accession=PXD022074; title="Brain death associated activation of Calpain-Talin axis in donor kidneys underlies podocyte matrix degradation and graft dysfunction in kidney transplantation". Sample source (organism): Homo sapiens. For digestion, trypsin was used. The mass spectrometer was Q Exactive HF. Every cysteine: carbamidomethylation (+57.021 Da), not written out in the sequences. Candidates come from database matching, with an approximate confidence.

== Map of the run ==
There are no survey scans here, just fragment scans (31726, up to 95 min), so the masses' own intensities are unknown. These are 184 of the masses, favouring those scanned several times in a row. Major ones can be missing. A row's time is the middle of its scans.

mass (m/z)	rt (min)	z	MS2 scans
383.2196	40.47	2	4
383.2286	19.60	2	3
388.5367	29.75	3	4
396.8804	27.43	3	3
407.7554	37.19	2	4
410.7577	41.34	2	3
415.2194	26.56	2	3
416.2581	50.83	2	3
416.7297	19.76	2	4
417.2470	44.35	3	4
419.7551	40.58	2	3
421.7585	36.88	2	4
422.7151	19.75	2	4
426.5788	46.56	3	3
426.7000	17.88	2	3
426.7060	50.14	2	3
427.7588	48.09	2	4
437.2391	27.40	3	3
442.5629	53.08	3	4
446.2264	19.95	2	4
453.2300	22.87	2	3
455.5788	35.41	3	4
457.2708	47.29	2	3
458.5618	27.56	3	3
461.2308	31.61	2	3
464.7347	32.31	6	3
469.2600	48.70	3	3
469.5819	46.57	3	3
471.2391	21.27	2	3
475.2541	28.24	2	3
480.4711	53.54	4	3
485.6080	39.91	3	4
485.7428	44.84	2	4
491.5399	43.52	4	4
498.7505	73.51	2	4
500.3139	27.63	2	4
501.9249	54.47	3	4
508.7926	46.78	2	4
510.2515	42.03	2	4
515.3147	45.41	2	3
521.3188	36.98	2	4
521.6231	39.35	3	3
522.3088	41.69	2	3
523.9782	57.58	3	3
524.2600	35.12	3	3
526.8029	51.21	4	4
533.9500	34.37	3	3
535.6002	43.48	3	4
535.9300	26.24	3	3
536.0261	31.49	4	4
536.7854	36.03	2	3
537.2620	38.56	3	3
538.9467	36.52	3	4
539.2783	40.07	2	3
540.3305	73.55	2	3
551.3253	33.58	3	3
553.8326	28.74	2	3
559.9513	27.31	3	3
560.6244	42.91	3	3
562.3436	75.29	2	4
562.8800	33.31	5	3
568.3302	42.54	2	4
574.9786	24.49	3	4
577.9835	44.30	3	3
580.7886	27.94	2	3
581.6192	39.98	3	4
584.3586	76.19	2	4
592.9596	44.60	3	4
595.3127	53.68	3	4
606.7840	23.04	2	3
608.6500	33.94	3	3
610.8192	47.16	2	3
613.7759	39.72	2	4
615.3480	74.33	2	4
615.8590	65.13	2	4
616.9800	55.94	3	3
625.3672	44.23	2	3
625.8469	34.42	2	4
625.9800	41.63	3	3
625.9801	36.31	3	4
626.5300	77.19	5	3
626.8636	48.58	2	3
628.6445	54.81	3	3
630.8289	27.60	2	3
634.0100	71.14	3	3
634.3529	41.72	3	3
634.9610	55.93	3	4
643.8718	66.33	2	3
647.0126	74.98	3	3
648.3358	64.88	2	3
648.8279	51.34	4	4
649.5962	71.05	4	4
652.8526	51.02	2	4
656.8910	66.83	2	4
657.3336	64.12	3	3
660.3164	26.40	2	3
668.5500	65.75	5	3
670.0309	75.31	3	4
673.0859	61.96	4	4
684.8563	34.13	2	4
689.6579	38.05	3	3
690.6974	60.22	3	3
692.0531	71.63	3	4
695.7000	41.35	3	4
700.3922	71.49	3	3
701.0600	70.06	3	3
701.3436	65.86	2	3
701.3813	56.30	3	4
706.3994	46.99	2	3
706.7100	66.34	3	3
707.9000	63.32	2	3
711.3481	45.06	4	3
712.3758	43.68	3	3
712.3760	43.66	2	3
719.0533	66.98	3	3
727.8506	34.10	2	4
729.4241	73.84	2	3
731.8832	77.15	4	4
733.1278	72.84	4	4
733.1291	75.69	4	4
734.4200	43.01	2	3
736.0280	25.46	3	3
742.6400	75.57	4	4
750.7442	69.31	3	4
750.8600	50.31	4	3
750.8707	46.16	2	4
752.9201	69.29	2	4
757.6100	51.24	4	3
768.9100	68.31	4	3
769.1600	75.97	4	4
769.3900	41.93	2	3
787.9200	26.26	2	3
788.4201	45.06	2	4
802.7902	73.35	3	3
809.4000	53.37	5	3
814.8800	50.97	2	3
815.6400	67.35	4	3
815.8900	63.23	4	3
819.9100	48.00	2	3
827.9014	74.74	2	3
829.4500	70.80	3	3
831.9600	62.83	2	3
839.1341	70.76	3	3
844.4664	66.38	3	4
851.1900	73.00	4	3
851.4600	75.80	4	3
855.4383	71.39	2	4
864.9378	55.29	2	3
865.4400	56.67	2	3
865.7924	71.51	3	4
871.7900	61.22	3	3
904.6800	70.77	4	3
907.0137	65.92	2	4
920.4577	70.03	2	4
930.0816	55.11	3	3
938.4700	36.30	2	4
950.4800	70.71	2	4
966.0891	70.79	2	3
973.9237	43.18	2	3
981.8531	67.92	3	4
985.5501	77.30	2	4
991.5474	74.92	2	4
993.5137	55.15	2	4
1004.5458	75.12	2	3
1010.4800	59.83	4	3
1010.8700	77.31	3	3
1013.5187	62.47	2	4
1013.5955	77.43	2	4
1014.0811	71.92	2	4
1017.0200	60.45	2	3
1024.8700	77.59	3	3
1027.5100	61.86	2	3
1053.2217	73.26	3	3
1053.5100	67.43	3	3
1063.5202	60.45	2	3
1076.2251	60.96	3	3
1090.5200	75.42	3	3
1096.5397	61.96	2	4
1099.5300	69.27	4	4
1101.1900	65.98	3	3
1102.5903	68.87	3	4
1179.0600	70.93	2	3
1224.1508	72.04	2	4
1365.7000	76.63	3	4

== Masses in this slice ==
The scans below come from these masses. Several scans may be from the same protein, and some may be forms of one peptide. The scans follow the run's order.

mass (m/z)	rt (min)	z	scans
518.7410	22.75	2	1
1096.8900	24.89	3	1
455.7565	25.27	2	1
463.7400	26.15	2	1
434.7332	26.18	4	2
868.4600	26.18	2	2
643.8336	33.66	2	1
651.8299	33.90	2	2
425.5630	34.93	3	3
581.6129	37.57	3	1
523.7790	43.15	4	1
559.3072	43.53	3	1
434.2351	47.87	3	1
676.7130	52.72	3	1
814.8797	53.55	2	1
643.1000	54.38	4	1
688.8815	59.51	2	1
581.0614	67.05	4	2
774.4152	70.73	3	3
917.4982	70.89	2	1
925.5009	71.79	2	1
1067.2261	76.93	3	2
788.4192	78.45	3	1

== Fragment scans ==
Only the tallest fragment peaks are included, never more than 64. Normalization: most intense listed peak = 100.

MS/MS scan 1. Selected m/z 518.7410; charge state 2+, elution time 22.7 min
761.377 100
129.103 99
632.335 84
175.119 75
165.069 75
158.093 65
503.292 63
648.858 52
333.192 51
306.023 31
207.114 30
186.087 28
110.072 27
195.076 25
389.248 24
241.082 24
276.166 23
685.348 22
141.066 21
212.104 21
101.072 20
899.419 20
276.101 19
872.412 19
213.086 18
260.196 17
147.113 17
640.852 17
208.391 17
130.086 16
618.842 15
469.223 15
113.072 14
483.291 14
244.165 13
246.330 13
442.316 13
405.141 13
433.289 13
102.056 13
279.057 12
First choice: M(+15.99)QEENITR 0.99
Protein: DNA-directed RNA polymerases I, II, and III subunit RPABC1 (POLR2E, P19388)
Explained peaks: [(101.072, "imm(Q)"), (102.056, "imm(E)"), (158.093, "y1-NH3"), (175.119, "y1"), (212.104, "b2-CH4SO"), (276.101, "b2"), (276.166, "y2"), (389.248, "y3"), (405.141, "b3"), (503.292, "y4"), (632.335, "y5"), (761.377, "y6"), (872.412, "y7-NH3")]

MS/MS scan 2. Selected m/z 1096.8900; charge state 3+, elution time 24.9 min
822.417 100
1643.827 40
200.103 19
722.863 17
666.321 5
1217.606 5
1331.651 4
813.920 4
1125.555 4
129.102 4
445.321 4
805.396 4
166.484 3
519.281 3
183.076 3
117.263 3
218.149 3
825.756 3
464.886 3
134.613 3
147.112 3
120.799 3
First choice: no peptide assigned

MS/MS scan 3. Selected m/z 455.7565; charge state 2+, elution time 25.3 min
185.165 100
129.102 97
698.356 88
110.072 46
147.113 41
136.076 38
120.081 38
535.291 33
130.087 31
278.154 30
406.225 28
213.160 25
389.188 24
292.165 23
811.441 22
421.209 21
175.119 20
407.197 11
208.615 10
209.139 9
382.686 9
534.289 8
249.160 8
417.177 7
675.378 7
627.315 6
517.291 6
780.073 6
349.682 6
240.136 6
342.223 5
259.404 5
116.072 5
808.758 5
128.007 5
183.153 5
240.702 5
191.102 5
First choice: VLYKEMK 0.99
Protein: Transmembrane emp24 domain-containing protein 7 (TMED7, Q9Y3B3) (or a close relative)
Explained peaks: [(129.102, "y1-H2O"), (130.087, "y1-NH3"), (136.076, "imm(Y)"), (147.113, "y1"), (185.165, "a2"), (213.160, "b2"), (278.154, "y2"), (292.165, "internal YK"), (349.682, "y5++"), (389.188, "y3-H2O"), (406.225, "y6++"), (407.197, "y3"), (421.209, "internal YKE"), (535.291, "y4"), (698.356, "y5"), (811.441, "y6")]

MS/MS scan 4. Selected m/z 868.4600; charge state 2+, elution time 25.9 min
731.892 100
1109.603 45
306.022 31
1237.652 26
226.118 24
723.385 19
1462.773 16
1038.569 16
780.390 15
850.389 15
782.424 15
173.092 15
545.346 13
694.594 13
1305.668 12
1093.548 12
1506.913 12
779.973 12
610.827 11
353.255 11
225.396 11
First choice: TATPQQAQEVHEKLR 0.90
Protein: Triosephosphate isomerase (TPI1, P60174)
Explained peaks: [(173.092, "b2"), (226.118, "internal PQ"), (545.346, "y4"), (610.827, "y10-NH3++"), (723.385, "y12-NH3++"), (731.892, "y12++"), (782.424, "y13++"), (1038.569, "y8"), (1109.603, "y9"), (1237.652, "y10"), (1462.773, "y12")]

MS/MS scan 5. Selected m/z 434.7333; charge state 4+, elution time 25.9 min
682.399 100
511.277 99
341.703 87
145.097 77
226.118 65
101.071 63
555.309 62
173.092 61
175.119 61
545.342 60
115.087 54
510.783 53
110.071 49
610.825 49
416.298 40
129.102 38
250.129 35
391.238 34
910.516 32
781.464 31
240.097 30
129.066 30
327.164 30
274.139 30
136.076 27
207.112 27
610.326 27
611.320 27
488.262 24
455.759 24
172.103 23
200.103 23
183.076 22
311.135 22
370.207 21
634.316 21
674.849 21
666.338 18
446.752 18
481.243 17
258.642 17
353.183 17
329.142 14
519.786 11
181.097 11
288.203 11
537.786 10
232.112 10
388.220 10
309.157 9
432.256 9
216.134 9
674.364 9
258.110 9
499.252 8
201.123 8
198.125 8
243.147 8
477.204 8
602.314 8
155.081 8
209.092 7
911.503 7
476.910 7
First choice: TATPQQAQEVHEKLR 0.99
Protein: Triosephosphate isomerase (TPI1, P60174)
Explained peaks: [(101.071, "imm(Q)"), (110.071, "imm(H)"), (145.097, "a2"), (155.081, "b2-H2O"), (173.092, "b2"), (175.119, "y1"), (198.125, "internal PQ-CO"), (200.103, "internal QA"), (226.118, "internal PQ"), (240.097, "internal QE-H2O"), (258.110, "internal QE"), (274.139, "b3"), (288.203, "y2"), (309.157, "internal TPQ-H2O"), (327.164, "internal TPQ"), (341.703, "y5++"), (353.183, "b4-H2O"), (391.238, "y6++"), (416.298, "y3"), (446.752, "y7-H2O++"), (455.759, "y7++"), (481.243, "b5-H2O"), (488.262, "y12+++"), (499.252, "b5"), (510.783, "y8-H2O++"), (511.277, "y8-NH3++"), (519.786, "y8++"), (545.342, "y4"), (555.309, "y9++"), (610.326, "y10-H2O++"), (610.825, "y10-NH3++"), (674.364, "y11-H2O++"), (674.849, "y11-NH3++"), (682.399, "y5"), (781.464, "y6"), (910.516, "y7")]

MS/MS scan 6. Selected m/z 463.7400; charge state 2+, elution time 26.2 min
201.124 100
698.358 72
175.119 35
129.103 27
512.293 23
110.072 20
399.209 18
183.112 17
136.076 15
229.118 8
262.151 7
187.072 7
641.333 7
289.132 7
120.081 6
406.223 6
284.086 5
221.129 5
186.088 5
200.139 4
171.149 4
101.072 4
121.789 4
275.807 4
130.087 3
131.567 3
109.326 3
First choice: DLGEIHSR 0.99
Protein: Biogenesis of lysosome-related organelles complex 1 subunit 5 (BLOC1S5, Q8TDH9)
Explained peaks: [(110.072, "imm(H)"), (175.119, "y1"), (187.072, "internal GE"), (201.124, "a2"), (229.118, "b2"), (262.151, "y2"), (399.209, "y3"), (406.223, "y7++"), (512.293, "y4"), (641.333, "y5"), (698.358, "y6")]

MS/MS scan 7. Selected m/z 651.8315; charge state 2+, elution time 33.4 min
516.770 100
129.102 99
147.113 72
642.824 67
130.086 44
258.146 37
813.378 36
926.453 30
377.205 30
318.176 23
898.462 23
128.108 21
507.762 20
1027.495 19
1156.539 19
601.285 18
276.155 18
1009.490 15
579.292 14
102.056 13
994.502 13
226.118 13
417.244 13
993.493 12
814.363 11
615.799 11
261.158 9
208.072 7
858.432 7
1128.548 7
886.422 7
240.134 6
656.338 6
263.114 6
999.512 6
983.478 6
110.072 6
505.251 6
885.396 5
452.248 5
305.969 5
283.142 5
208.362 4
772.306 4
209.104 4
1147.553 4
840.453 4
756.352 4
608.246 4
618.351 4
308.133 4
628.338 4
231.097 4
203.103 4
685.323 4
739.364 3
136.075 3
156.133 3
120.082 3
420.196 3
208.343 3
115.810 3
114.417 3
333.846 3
First choice: (+42.01)-LDEREAGITEK 0.90
Protein: Triosephosphate isomerase (TPI1, P60174)
Explained peaks: [(102.056, "imm(E)"), (128.108, "a1"), (129.102, "y1-H2O"), (130.086, "y1-NH3"), (147.113, "y1"), (203.103, "internal TE-CO"), (231.097, "internal TE"), (258.146, "y2-H2O"), (276.155, "y2"), (377.205, "y3"), (452.248, "y8++"), (505.251, "b9-H2O++"), (507.762, "y9-H2O++"), (516.770, "y9++"), (618.351, "y6"), (642.824, "prec-H2O++"), (685.323, "b5"), (756.352, "b6"), (813.378, "b7"), (898.462, "a8"), (926.453, "b8"), (999.512, "a9"), (1009.490, "b9-H2O"), (1027.495, "b9"), (1128.548, "a10"), (1147.553, "y10"), (1156.539, "b10")]

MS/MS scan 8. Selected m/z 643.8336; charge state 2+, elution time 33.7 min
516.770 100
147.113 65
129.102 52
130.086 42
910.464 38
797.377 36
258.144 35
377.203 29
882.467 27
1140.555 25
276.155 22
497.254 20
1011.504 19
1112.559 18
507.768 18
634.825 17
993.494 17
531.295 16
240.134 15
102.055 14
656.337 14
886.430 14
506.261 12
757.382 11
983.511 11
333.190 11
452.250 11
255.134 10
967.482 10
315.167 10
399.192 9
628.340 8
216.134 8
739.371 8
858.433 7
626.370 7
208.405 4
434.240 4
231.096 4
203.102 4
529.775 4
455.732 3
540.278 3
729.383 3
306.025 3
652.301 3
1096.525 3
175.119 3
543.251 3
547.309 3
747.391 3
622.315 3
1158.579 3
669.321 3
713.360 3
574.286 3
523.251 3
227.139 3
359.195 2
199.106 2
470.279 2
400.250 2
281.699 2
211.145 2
Compared with scan 7, this peptide measures about 16.00 Da lighter. The peaks in common include scan 7's y1, y2, y3, y8++ and y9++. Moved by the same mass: that scan's b5 to 669.321, b7 to 797.377, b8 to 910.464, b9 to 1011.504, b10 to 1140.555.
First choice: (+26.02)-LDEREAGITEK 0.90
Protein: Triosephosphate isomerase (TPI1, P60174)
Explained peaks: [(102.055, "imm(E)"), (129.102, "y1-H2O"), (130.086, "y1-NH3"), (147.113, "y1"), (203.102, "internal TE-CO"), (227.139, "a2"), (231.096, "internal TE"), (255.134, "b2"), (258.144, "y2-H2O"), (276.155, "y2"), (359.195, "y3-H2O"), (377.203, "y3"), (399.192, "b7++"), (452.250, "y8++"), (455.732, "b8++"), (497.254, "b9-H2O++"), (506.261, "b9++"), (507.768, "y9-H2O++"), (516.770, "y9++"), (523.251, "b4-NH3"), (540.278, "b4"), (547.309, "y5"), (574.286, "y10++"), (634.825, "prec-H2O++"), (669.321, "b5"), (729.383, "y7-H2O"), (747.391, "y7"), (797.377, "b7"), (882.467, "a8"), (910.464, "b8"), (983.511, "a9"), (993.494, "b9-H2O"), (1011.504, "b9"), (1112.559, "a10"), (1140.555, "b10")]

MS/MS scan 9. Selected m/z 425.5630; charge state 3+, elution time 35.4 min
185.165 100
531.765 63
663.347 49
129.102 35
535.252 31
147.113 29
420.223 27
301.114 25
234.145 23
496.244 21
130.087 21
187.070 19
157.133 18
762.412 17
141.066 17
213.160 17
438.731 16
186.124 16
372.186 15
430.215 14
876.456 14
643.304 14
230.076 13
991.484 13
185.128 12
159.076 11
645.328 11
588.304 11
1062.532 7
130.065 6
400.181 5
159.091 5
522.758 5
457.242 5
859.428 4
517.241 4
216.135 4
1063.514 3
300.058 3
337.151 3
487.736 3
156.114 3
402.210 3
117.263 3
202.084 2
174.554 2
First choice: VIADNVKDWSK 0.99
Protein: Triosephosphate isomerase (TPI1, P60174)
Explained peaks: [(129.102, "y1-H2O"), (130.087, "y1-NH3"), (147.113, "y1"), (157.133, "internal IA-CO"), (159.076, "internal AD-CO"), (159.091, "imm(W)"), (185.128, "internal IA"), (185.165, "a2"), (187.070, "internal AD"), (213.160, "b2"), (216.135, "y2-H2O"), (230.076, "internal DN"), (234.145, "y2"), (301.114, "internal ADN"), (400.181, "internal ADNV"), (402.210, "y3-H2O"), (420.223, "y3"), (430.215, "y7-NH3++"), (438.731, "y7++"), (457.242, "internal DNVK"), (487.736, "y8-NH3++"), (496.244, "y8++"), (517.241, "y4-H2O"), (522.758, "y9-H2O++"), (531.765, "y9++"), (535.252, "y4"), (588.304, "y10++"), (645.328, "y5-H2O"), (663.347, "y5"), (762.412, "y6"), (859.428, "y7-NH3"), (876.456, "y7"), (991.484, "y8"), (1062.532, "y9")]

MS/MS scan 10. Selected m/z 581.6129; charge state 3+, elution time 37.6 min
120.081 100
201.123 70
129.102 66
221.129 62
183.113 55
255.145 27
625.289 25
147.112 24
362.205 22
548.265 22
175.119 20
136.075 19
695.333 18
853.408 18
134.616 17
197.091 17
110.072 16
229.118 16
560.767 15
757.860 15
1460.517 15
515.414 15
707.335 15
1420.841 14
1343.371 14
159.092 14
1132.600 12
First choice: EVTFQEGKEFADSQK 0.90
Protein: Ras-related protein Rab-17 (RAB17, Q9H0T7)
Explained peaks: [(120.081, "imm(F)"), (129.102, "y1-H2O"), (147.112, "y1"), (201.123, "a2"), (229.118, "b2"), (362.205, "y3"), (548.265, "y5"), (560.767, "y10-H2O++"), (625.289, "b11-NH3++"), (695.333, "y6"), (707.335, "y12++"), (757.860, "y13++")]

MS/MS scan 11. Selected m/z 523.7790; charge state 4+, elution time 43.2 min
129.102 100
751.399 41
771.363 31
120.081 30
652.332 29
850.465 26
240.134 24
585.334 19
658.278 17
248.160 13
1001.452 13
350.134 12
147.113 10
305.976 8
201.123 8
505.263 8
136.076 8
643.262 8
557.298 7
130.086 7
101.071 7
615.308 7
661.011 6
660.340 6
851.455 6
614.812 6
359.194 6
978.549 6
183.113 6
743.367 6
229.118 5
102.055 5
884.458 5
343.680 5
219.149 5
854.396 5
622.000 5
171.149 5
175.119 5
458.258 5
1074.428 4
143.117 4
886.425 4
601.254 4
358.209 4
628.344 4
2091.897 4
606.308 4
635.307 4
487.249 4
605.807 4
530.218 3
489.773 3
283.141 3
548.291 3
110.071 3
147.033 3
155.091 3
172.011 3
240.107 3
First choice: LDEREAGITEKVVFEQTK 0.99
Protein: Triosephosphate isomerase (TPI1, P60174)
Explained peaks: [(101.071, "imm(Q)"), (102.055, "imm(E)"), (120.081, "imm(F)"), (129.102, "y1-H2O"), (130.086, "y1-NH3"), (147.113, "y1"), (201.123, "a2"), (229.118, "b2"), (248.160, "y2"), (358.209, "y3-H2O"), (359.194, "y3-NH3"), (458.258, "internal TEKV"), (487.249, "y4-H2O"), (505.263, "y4"), (530.218, "internal DERE"), (622.000, "y16+++"), (635.307, "y5-NH3"), (652.332, "y5"), (660.340, "y17+++"), (743.367, "a7"), (751.399, "y6"), (771.363, "b7"), (850.465, "y7"), (884.458, "b8")]

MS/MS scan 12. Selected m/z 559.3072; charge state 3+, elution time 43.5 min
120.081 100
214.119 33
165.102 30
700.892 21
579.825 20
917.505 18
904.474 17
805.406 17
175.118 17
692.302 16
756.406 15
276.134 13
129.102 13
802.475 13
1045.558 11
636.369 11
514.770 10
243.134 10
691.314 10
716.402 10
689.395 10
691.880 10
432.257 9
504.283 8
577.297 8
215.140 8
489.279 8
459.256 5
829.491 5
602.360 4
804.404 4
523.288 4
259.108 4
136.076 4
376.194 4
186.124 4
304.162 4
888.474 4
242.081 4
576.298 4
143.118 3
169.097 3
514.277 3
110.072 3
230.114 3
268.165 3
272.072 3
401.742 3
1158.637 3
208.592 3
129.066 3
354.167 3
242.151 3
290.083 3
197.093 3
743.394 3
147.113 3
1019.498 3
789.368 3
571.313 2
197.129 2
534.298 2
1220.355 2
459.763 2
First choice: FQELLQDLEKKER 0.99
Protein: Large ribosomal subunit protein mL64 (GADD45GIP1, Q8TAE8)
Explained peaks: [(120.081, "imm(F)"), (175.118, "y1"), (215.140, "internal EL-CO"), (242.151, "internal LQ"), (243.134, "internal EL"), (259.108, "b2-NH3"), (276.134, "b2"), (304.162, "y2"), (401.742, "y6++"), (432.257, "y3"), (459.256, "y7++"), (514.277, "y8-H2O++"), (514.770, "y8-NH3++"), (523.288, "y8++"), (571.313, "y9-NH3++"), (579.825, "y9++"), (636.369, "y10++"), (689.395, "y5"), (691.880, "y11-H2O++"), (700.892, "y11++"), (756.406, "y12-NH3++"), (802.475, "y6"), (917.505, "y7"), (1045.558, "y8"), (1158.637, "y9")]

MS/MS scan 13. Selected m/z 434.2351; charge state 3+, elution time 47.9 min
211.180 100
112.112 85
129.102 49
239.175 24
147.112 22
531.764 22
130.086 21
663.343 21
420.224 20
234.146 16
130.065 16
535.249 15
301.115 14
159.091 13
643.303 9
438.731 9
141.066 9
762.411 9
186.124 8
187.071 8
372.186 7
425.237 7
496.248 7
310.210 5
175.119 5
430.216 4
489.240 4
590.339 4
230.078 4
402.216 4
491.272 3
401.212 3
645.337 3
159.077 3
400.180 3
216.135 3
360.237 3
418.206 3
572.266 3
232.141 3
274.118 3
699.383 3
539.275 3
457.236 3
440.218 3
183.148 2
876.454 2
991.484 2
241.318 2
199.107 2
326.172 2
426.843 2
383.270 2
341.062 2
Relative to scan 9, the neutral mass is about 26.02 Da heavier. Shared peaks include scan 9's y4, y5, y6, y7, y7++, y8, y8++ and y9++. Shifted by that mass: that scan's b2 to 239.175.
First choice: (+26.02)-VIADNVKDWSK 0.90
Protein: Triosephosphate isomerase (TPI1, P60174)
Explained peaks: [(129.102, "y1-H2O"), (130.086, "y1-NH3"), (147.112, "y1"), (159.077, "internal AD-CO"), (159.091, "imm(W)"), (187.071, "internal AD"), (211.180, "a2"), (216.135, "y2-H2O"), (230.078, "internal DN"), (234.146, "y2"), (239.175, "b2"), (274.118, "internal WS"), (301.115, "internal ADN"), (310.210, "b3"), (400.180, "internal ADNV"), (402.216, "y3-H2O"), (420.224, "y3"), (425.237, "b4"), (430.216, "y7-NH3++"), (438.731, "y7++"), (457.236, "internal DNVK"), (496.248, "y8++"), (531.764, "y9++"), (535.249, "y4"), (539.275, "b5"), (645.337, "y5-H2O"), (663.343, "y5"), (762.411, "y6"), (876.454, "y7"), (991.484, "y8")]

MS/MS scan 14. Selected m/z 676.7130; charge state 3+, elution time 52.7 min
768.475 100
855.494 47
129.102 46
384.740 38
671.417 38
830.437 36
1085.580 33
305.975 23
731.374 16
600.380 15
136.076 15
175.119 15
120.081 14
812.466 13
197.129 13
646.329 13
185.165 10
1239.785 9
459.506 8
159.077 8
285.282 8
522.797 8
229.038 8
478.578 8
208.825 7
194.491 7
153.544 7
First choice: ALKEASMVITESPAALQLR 0.99
Protein: Stomatin (STOM, P27105)
Explained peaks: [(159.077, "internal AS"), (175.119, "y1"), (384.740, "y7++"), (522.797, "b10++"), (600.380, "y5"), (671.417, "y6"), (731.374, "b7"), (768.475, "y7"), (830.437, "b8"), (855.494, "y8"), (1085.580, "y10")]

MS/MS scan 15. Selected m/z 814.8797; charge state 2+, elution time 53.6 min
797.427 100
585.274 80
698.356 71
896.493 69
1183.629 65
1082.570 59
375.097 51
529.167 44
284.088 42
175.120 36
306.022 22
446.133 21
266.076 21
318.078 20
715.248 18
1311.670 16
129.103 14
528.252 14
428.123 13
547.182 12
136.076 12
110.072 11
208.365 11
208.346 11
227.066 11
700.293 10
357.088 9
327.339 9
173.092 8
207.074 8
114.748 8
First choice: (+42.01)-DCGATWVVLGHSER 0.90
Protein: Triosephosphate isomerase (TPI1, P60174)
Explained peaks: [(110.072, "imm(H)"), (173.092, "internal AT"), (175.120, "y1"), (318.078, "b2"), (357.088, "b3-H2O"), (375.097, "b3"), (428.123, "b4-H2O"), (446.133, "b4"), (528.252, "y4"), (529.167, "b5-H2O"), (547.182, "b5"), (585.274, "y5"), (698.356, "y6"), (715.248, "b6-H2O"), (797.427, "y7"), (896.493, "y8"), (1082.570, "y9"), (1183.629, "y10"), (1311.670, "y12")]

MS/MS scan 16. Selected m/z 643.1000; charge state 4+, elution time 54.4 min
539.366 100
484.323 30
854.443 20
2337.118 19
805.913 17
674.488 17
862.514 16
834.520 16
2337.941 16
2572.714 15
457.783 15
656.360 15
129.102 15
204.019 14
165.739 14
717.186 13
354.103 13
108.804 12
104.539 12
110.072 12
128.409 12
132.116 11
First choice: RLVLGPPEPPFSHVCQVGDPVLR 0.60
Protein: Peptide deformylase, mitochondrial (PDF, Q9HBH1), if the peptide is right
Explained peaks: [(110.072, "imm(H)"), (484.323, "y4"), (539.366, "b5"), (656.360, "y6"), (805.913, "y14++"), (834.520, "a8"), (854.443, "y15++"), (862.514, "b8")]

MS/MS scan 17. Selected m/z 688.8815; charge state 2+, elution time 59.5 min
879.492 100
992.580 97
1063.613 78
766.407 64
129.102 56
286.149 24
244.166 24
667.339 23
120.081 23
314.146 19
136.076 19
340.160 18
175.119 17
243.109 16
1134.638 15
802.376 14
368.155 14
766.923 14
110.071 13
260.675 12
First choice: GANAALLVYDITR 0.99
Protein: Ras-related protein Rab-17 (RAB17, Q9H0T7)
Explained peaks: [(136.076, "imm(Y)"), (175.119, "y1"), (243.109, "b3"), (286.149, "a4"), (314.146, "b4"), (368.155, "b5-NH3"), (667.339, "y5"), (766.407, "y6"), (879.492, "y7"), (992.580, "y8"), (1063.613, "y9"), (1134.638, "y10")]

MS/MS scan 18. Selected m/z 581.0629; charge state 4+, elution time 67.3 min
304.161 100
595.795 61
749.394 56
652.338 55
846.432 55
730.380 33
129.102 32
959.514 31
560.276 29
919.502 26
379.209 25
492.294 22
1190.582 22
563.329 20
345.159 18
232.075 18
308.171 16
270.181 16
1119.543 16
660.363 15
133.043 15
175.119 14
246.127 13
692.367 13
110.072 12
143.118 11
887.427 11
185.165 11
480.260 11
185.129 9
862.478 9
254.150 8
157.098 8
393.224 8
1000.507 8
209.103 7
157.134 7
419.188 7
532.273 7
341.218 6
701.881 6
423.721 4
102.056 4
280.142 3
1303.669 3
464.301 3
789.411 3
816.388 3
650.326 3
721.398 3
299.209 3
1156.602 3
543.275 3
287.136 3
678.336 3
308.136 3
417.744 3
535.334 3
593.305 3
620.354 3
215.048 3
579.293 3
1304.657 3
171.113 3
First choice: VAHALAEGLGVIACIGEKLDER 0.99
Protein: Triosephosphate isomerase (TPI1, P60174)
Explained peaks: [(102.056, "imm(E)"), (110.072, "imm(H)"), (129.102, "internal GV-CO"), (133.043, "imm(C(cam))"), (143.118, "a2"), (157.098, "internal GV"), (157.134, "internal AL-CO"), (171.113, "b2"), (175.119, "y1"), (185.129, "internal AL"), (209.103, "internal AH"), (232.075, "internal AC"), (270.181, "internal LGV"), (280.142, "internal AHA"), (287.136, "y2-NH3"), (304.161, "y2"), (308.171, "b3"), (341.218, "internal GVIA"), (345.159, "internal IAC"), (379.209, "b4"), (393.224, "internal AHAL"), (419.188, "y3"), (423.721, "y7++"), (464.301, "a5"), (480.260, "y8++"), (492.294, "b5"), (532.273, "y4"), (535.334, "a6"), (560.276, "y9++"), (563.329, "b6"), (595.795, "y10++"), (652.338, "y11++"), (660.363, "y5"), (692.367, "b7"), (721.398, "a8"), (730.380, "y13++"), (749.394, "b8"), (789.411, "y6"), (846.432, "y7"), (862.478, "b9"), (919.502, "b10"), (959.514, "y8"), (1119.543, "y9"), (1190.582, "y10"), (1303.669, "y11")]

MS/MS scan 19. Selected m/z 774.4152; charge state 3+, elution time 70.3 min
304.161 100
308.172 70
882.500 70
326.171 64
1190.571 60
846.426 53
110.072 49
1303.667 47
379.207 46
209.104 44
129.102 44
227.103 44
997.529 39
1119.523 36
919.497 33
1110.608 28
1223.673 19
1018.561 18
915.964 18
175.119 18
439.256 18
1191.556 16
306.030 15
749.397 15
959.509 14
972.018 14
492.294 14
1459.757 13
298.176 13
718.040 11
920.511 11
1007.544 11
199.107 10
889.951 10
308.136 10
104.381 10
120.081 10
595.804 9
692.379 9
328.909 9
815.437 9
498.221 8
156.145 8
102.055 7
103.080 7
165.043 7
Same neutral mass as scan 18, at another charge, but 3 min later. Recurring here: that scan's b10, y1, y2, y7, y8, y10, y10++ and y11.
First choice: VAHALAEGLGVIACIGEKLDER 0.99
Protein: Triosephosphate isomerase (TPI1, P60174)
Explained peaks: [(102.055, "imm(E)"), (110.072, "imm(H)"), (175.119, "y1"), (209.104, "internal AH"), (304.161, "y2"), (308.172, "b3"), (379.207, "b4"), (492.294, "b5"), (595.804, "y10++"), (692.379, "b7"), (749.397, "b8"), (815.437, "y15++"), (846.426, "y7"), (919.497, "b10"), (959.509, "y8"), (972.018, "y18++"), (1007.544, "y19++"), (1018.561, "b11"), (1190.571, "y10"), (1303.667, "y11"), (1459.757, "y13")]

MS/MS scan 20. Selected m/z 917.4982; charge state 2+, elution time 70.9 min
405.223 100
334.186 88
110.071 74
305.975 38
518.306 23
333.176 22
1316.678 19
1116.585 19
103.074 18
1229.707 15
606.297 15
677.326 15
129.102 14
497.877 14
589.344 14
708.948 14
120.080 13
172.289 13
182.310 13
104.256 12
First choice: (+26.02)-VAHALAEGLGVIACIGEK 0.35
Protein: Triosephosphate isomerase (TPI1, P60174), if the peptide is right
Explained peaks: [(110.071, "imm(H)"), (129.102, "y1-H2O"), (333.176, "y3"), (334.186, "b3"), (405.223, "b4"), (518.306, "b5"), (589.344, "b6"), (677.326, "y6"), (1316.678, "y13")]

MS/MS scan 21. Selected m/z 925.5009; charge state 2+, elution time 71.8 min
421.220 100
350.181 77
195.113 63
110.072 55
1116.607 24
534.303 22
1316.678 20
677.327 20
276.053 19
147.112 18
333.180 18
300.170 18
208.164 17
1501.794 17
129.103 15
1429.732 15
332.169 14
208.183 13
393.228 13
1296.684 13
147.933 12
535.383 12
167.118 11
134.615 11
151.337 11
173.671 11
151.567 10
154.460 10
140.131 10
First choice: (+42.01)-VAHALAEGLGVIACIGEK 0.35
Protein: Triosephosphate isomerase (TPI1, P60174), if the peptide is right
Explained peaks: [(110.072, "imm(H)"), (129.103, "y1-H2O"), (147.112, "y1"), (195.113, "b2-H2O"), (332.169, "b3-H2O"), (333.180, "y3"), (350.181, "b3"), (421.220, "b4"), (534.303, "b5"), (677.327, "y6"), (1116.607, "y11"), (1316.678, "y13")]

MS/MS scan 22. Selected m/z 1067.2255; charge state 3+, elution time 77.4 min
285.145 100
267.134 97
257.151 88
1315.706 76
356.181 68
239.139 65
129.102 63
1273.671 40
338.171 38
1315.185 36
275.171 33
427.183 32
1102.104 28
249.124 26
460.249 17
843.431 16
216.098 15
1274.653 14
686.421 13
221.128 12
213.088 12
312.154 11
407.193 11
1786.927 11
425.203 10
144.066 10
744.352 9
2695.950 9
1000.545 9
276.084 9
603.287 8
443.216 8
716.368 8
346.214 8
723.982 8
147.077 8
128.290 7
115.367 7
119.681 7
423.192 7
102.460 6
First choice: (+42.01)-ELASQPDVDGFLVGGASLKPEFVDIINAKQ 0.35
Protein: Triosephosphate isomerase (TPI1, P60174), if the peptide is right
Explained peaks: [(144.066, "a1"), (147.077, "y1"), (213.088, "internal PD"), (216.098, "internal SQ"), (257.151, "a2"), (267.134, "b2-H2O"), (275.171, "y2"), (285.145, "b2"), (312.154, "internal PDV"), (338.171, "b3-H2O"), (346.214, "y3"), (356.181, "b3"), (425.203, "b4-H2O"), (427.183, "internal PDVD"), (443.216, "b4"), (460.249, "y4"), (686.421, "y6"), (1102.104, "y21++"), (1273.671, "y11"), (1315.185, "y25++")]

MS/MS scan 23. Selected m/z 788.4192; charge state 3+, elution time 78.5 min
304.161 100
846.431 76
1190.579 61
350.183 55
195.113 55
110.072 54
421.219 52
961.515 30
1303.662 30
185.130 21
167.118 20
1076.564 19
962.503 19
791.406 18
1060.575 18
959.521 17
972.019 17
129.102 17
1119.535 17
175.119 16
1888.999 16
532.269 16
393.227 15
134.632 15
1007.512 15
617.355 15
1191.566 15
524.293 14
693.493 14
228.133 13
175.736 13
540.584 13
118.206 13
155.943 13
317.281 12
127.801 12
Relative to scan 19, the neutral mass is about 42.01 Da heavier. The peaks in common include that scan's y1, y2, y7, y8, y10, y11 and y18++. Shifted by that mass: that scan's b3 to 350.183, b4 to 421.219, b8 to 791.406, b10 to 961.515, b11 to 1060.575.
First choice: (+42.01)-VAHALAEGLGVIACIGEKLDER 0.85
Protein: Triosephosphate isomerase (TPI1, P60174)
Explained peaks: [(110.072, "imm(H)"), (175.119, "y1"), (185.130, "a2"), (195.113, "b2-H2O"), (228.133, "internal GLG"), (304.161, "y2"), (350.183, "b3"), (393.227, "a4"), (421.219, "b4"), (532.269, "y4"), (791.406, "b8"), (846.431, "y7"), (959.521, "y8"), (961.515, "b10"), (972.019, "y18++"), (1060.575, "b11"), (1119.535, "y9"), (1190.579, "y10"), (1303.662, "y11")]

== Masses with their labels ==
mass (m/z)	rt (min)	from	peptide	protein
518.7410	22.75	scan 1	M(+15.99)QEENITR	POLR2E
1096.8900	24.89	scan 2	not assigned	-
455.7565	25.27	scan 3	VLYKEMK	TMED7 (or a close relative)
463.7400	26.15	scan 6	DLGEIHSR	BLOC1S5
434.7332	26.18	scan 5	TATPQQAQEVHEKLR	TPI1
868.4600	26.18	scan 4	TATPQQAQEVHEKLR	TPI1
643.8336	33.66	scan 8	(+26.02)-LDEREAGITEK	TPI1
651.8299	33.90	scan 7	(+42.01)-LDEREAGITEK	TPI1
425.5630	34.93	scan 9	VIADNVKDWSK	TPI1
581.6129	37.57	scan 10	EVTFQEGKEFADSQK	RAB17
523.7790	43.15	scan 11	LDEREAGITEKVVFEQTK	TPI1
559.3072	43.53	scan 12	FQELLQDLEKKER	GADD45GIP1
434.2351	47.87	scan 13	(+26.02)-VIADNVKDWSK	TPI1
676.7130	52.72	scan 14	ALKEASMVITESPAALQLR	STOM
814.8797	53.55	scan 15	(+42.01)-DCGATWVVLGHSER	TPI1
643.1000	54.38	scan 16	RLVLGPPEPPFSHVCQVGDPVLR (uncertain)	PDF, if the peptide is right
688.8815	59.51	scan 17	GANAALLVYDITR	RAB17
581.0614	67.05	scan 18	VAHALAEGLGVIACIGEKLDER	TPI1
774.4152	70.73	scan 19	VAHALAEGLGVIACIGEKLDER	TPI1
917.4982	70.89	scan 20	(+26.02)-VAHALAEGLGVIACIGEK (only a guess)	TPI1, if the peptide is right
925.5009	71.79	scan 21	(+42.01)-VAHALAEGLGVIACIGEK (only a guess)	TPI1, if the peptide is right
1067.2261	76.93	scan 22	(+42.01)-ELASQPDVDGFLVGGASLKPEFVDIINAKQ (only a guess)	TPI1, if the peptide is right
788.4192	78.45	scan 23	(+42.01)-VAHALAEGLGVIACIGEKLDER	TPI1

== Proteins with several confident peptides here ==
- Scans 4, 5, 7, 8, 9, 11, 13, 15, 18, 19 and 23: 6 peptides of Triosephosphate isomerase (TPI1, P60174). These scans cover residues 86-99, 114-160 and 176-190 of its 249 residues. Scans 20, 21 and 22 may belong here too.
- Scans 10 and 17: 2 peptides of Ras-related protein Rab-17 (RAB17, Q9H0T7). These scans cover residues 90-102 and 141-155 of its 212 residues.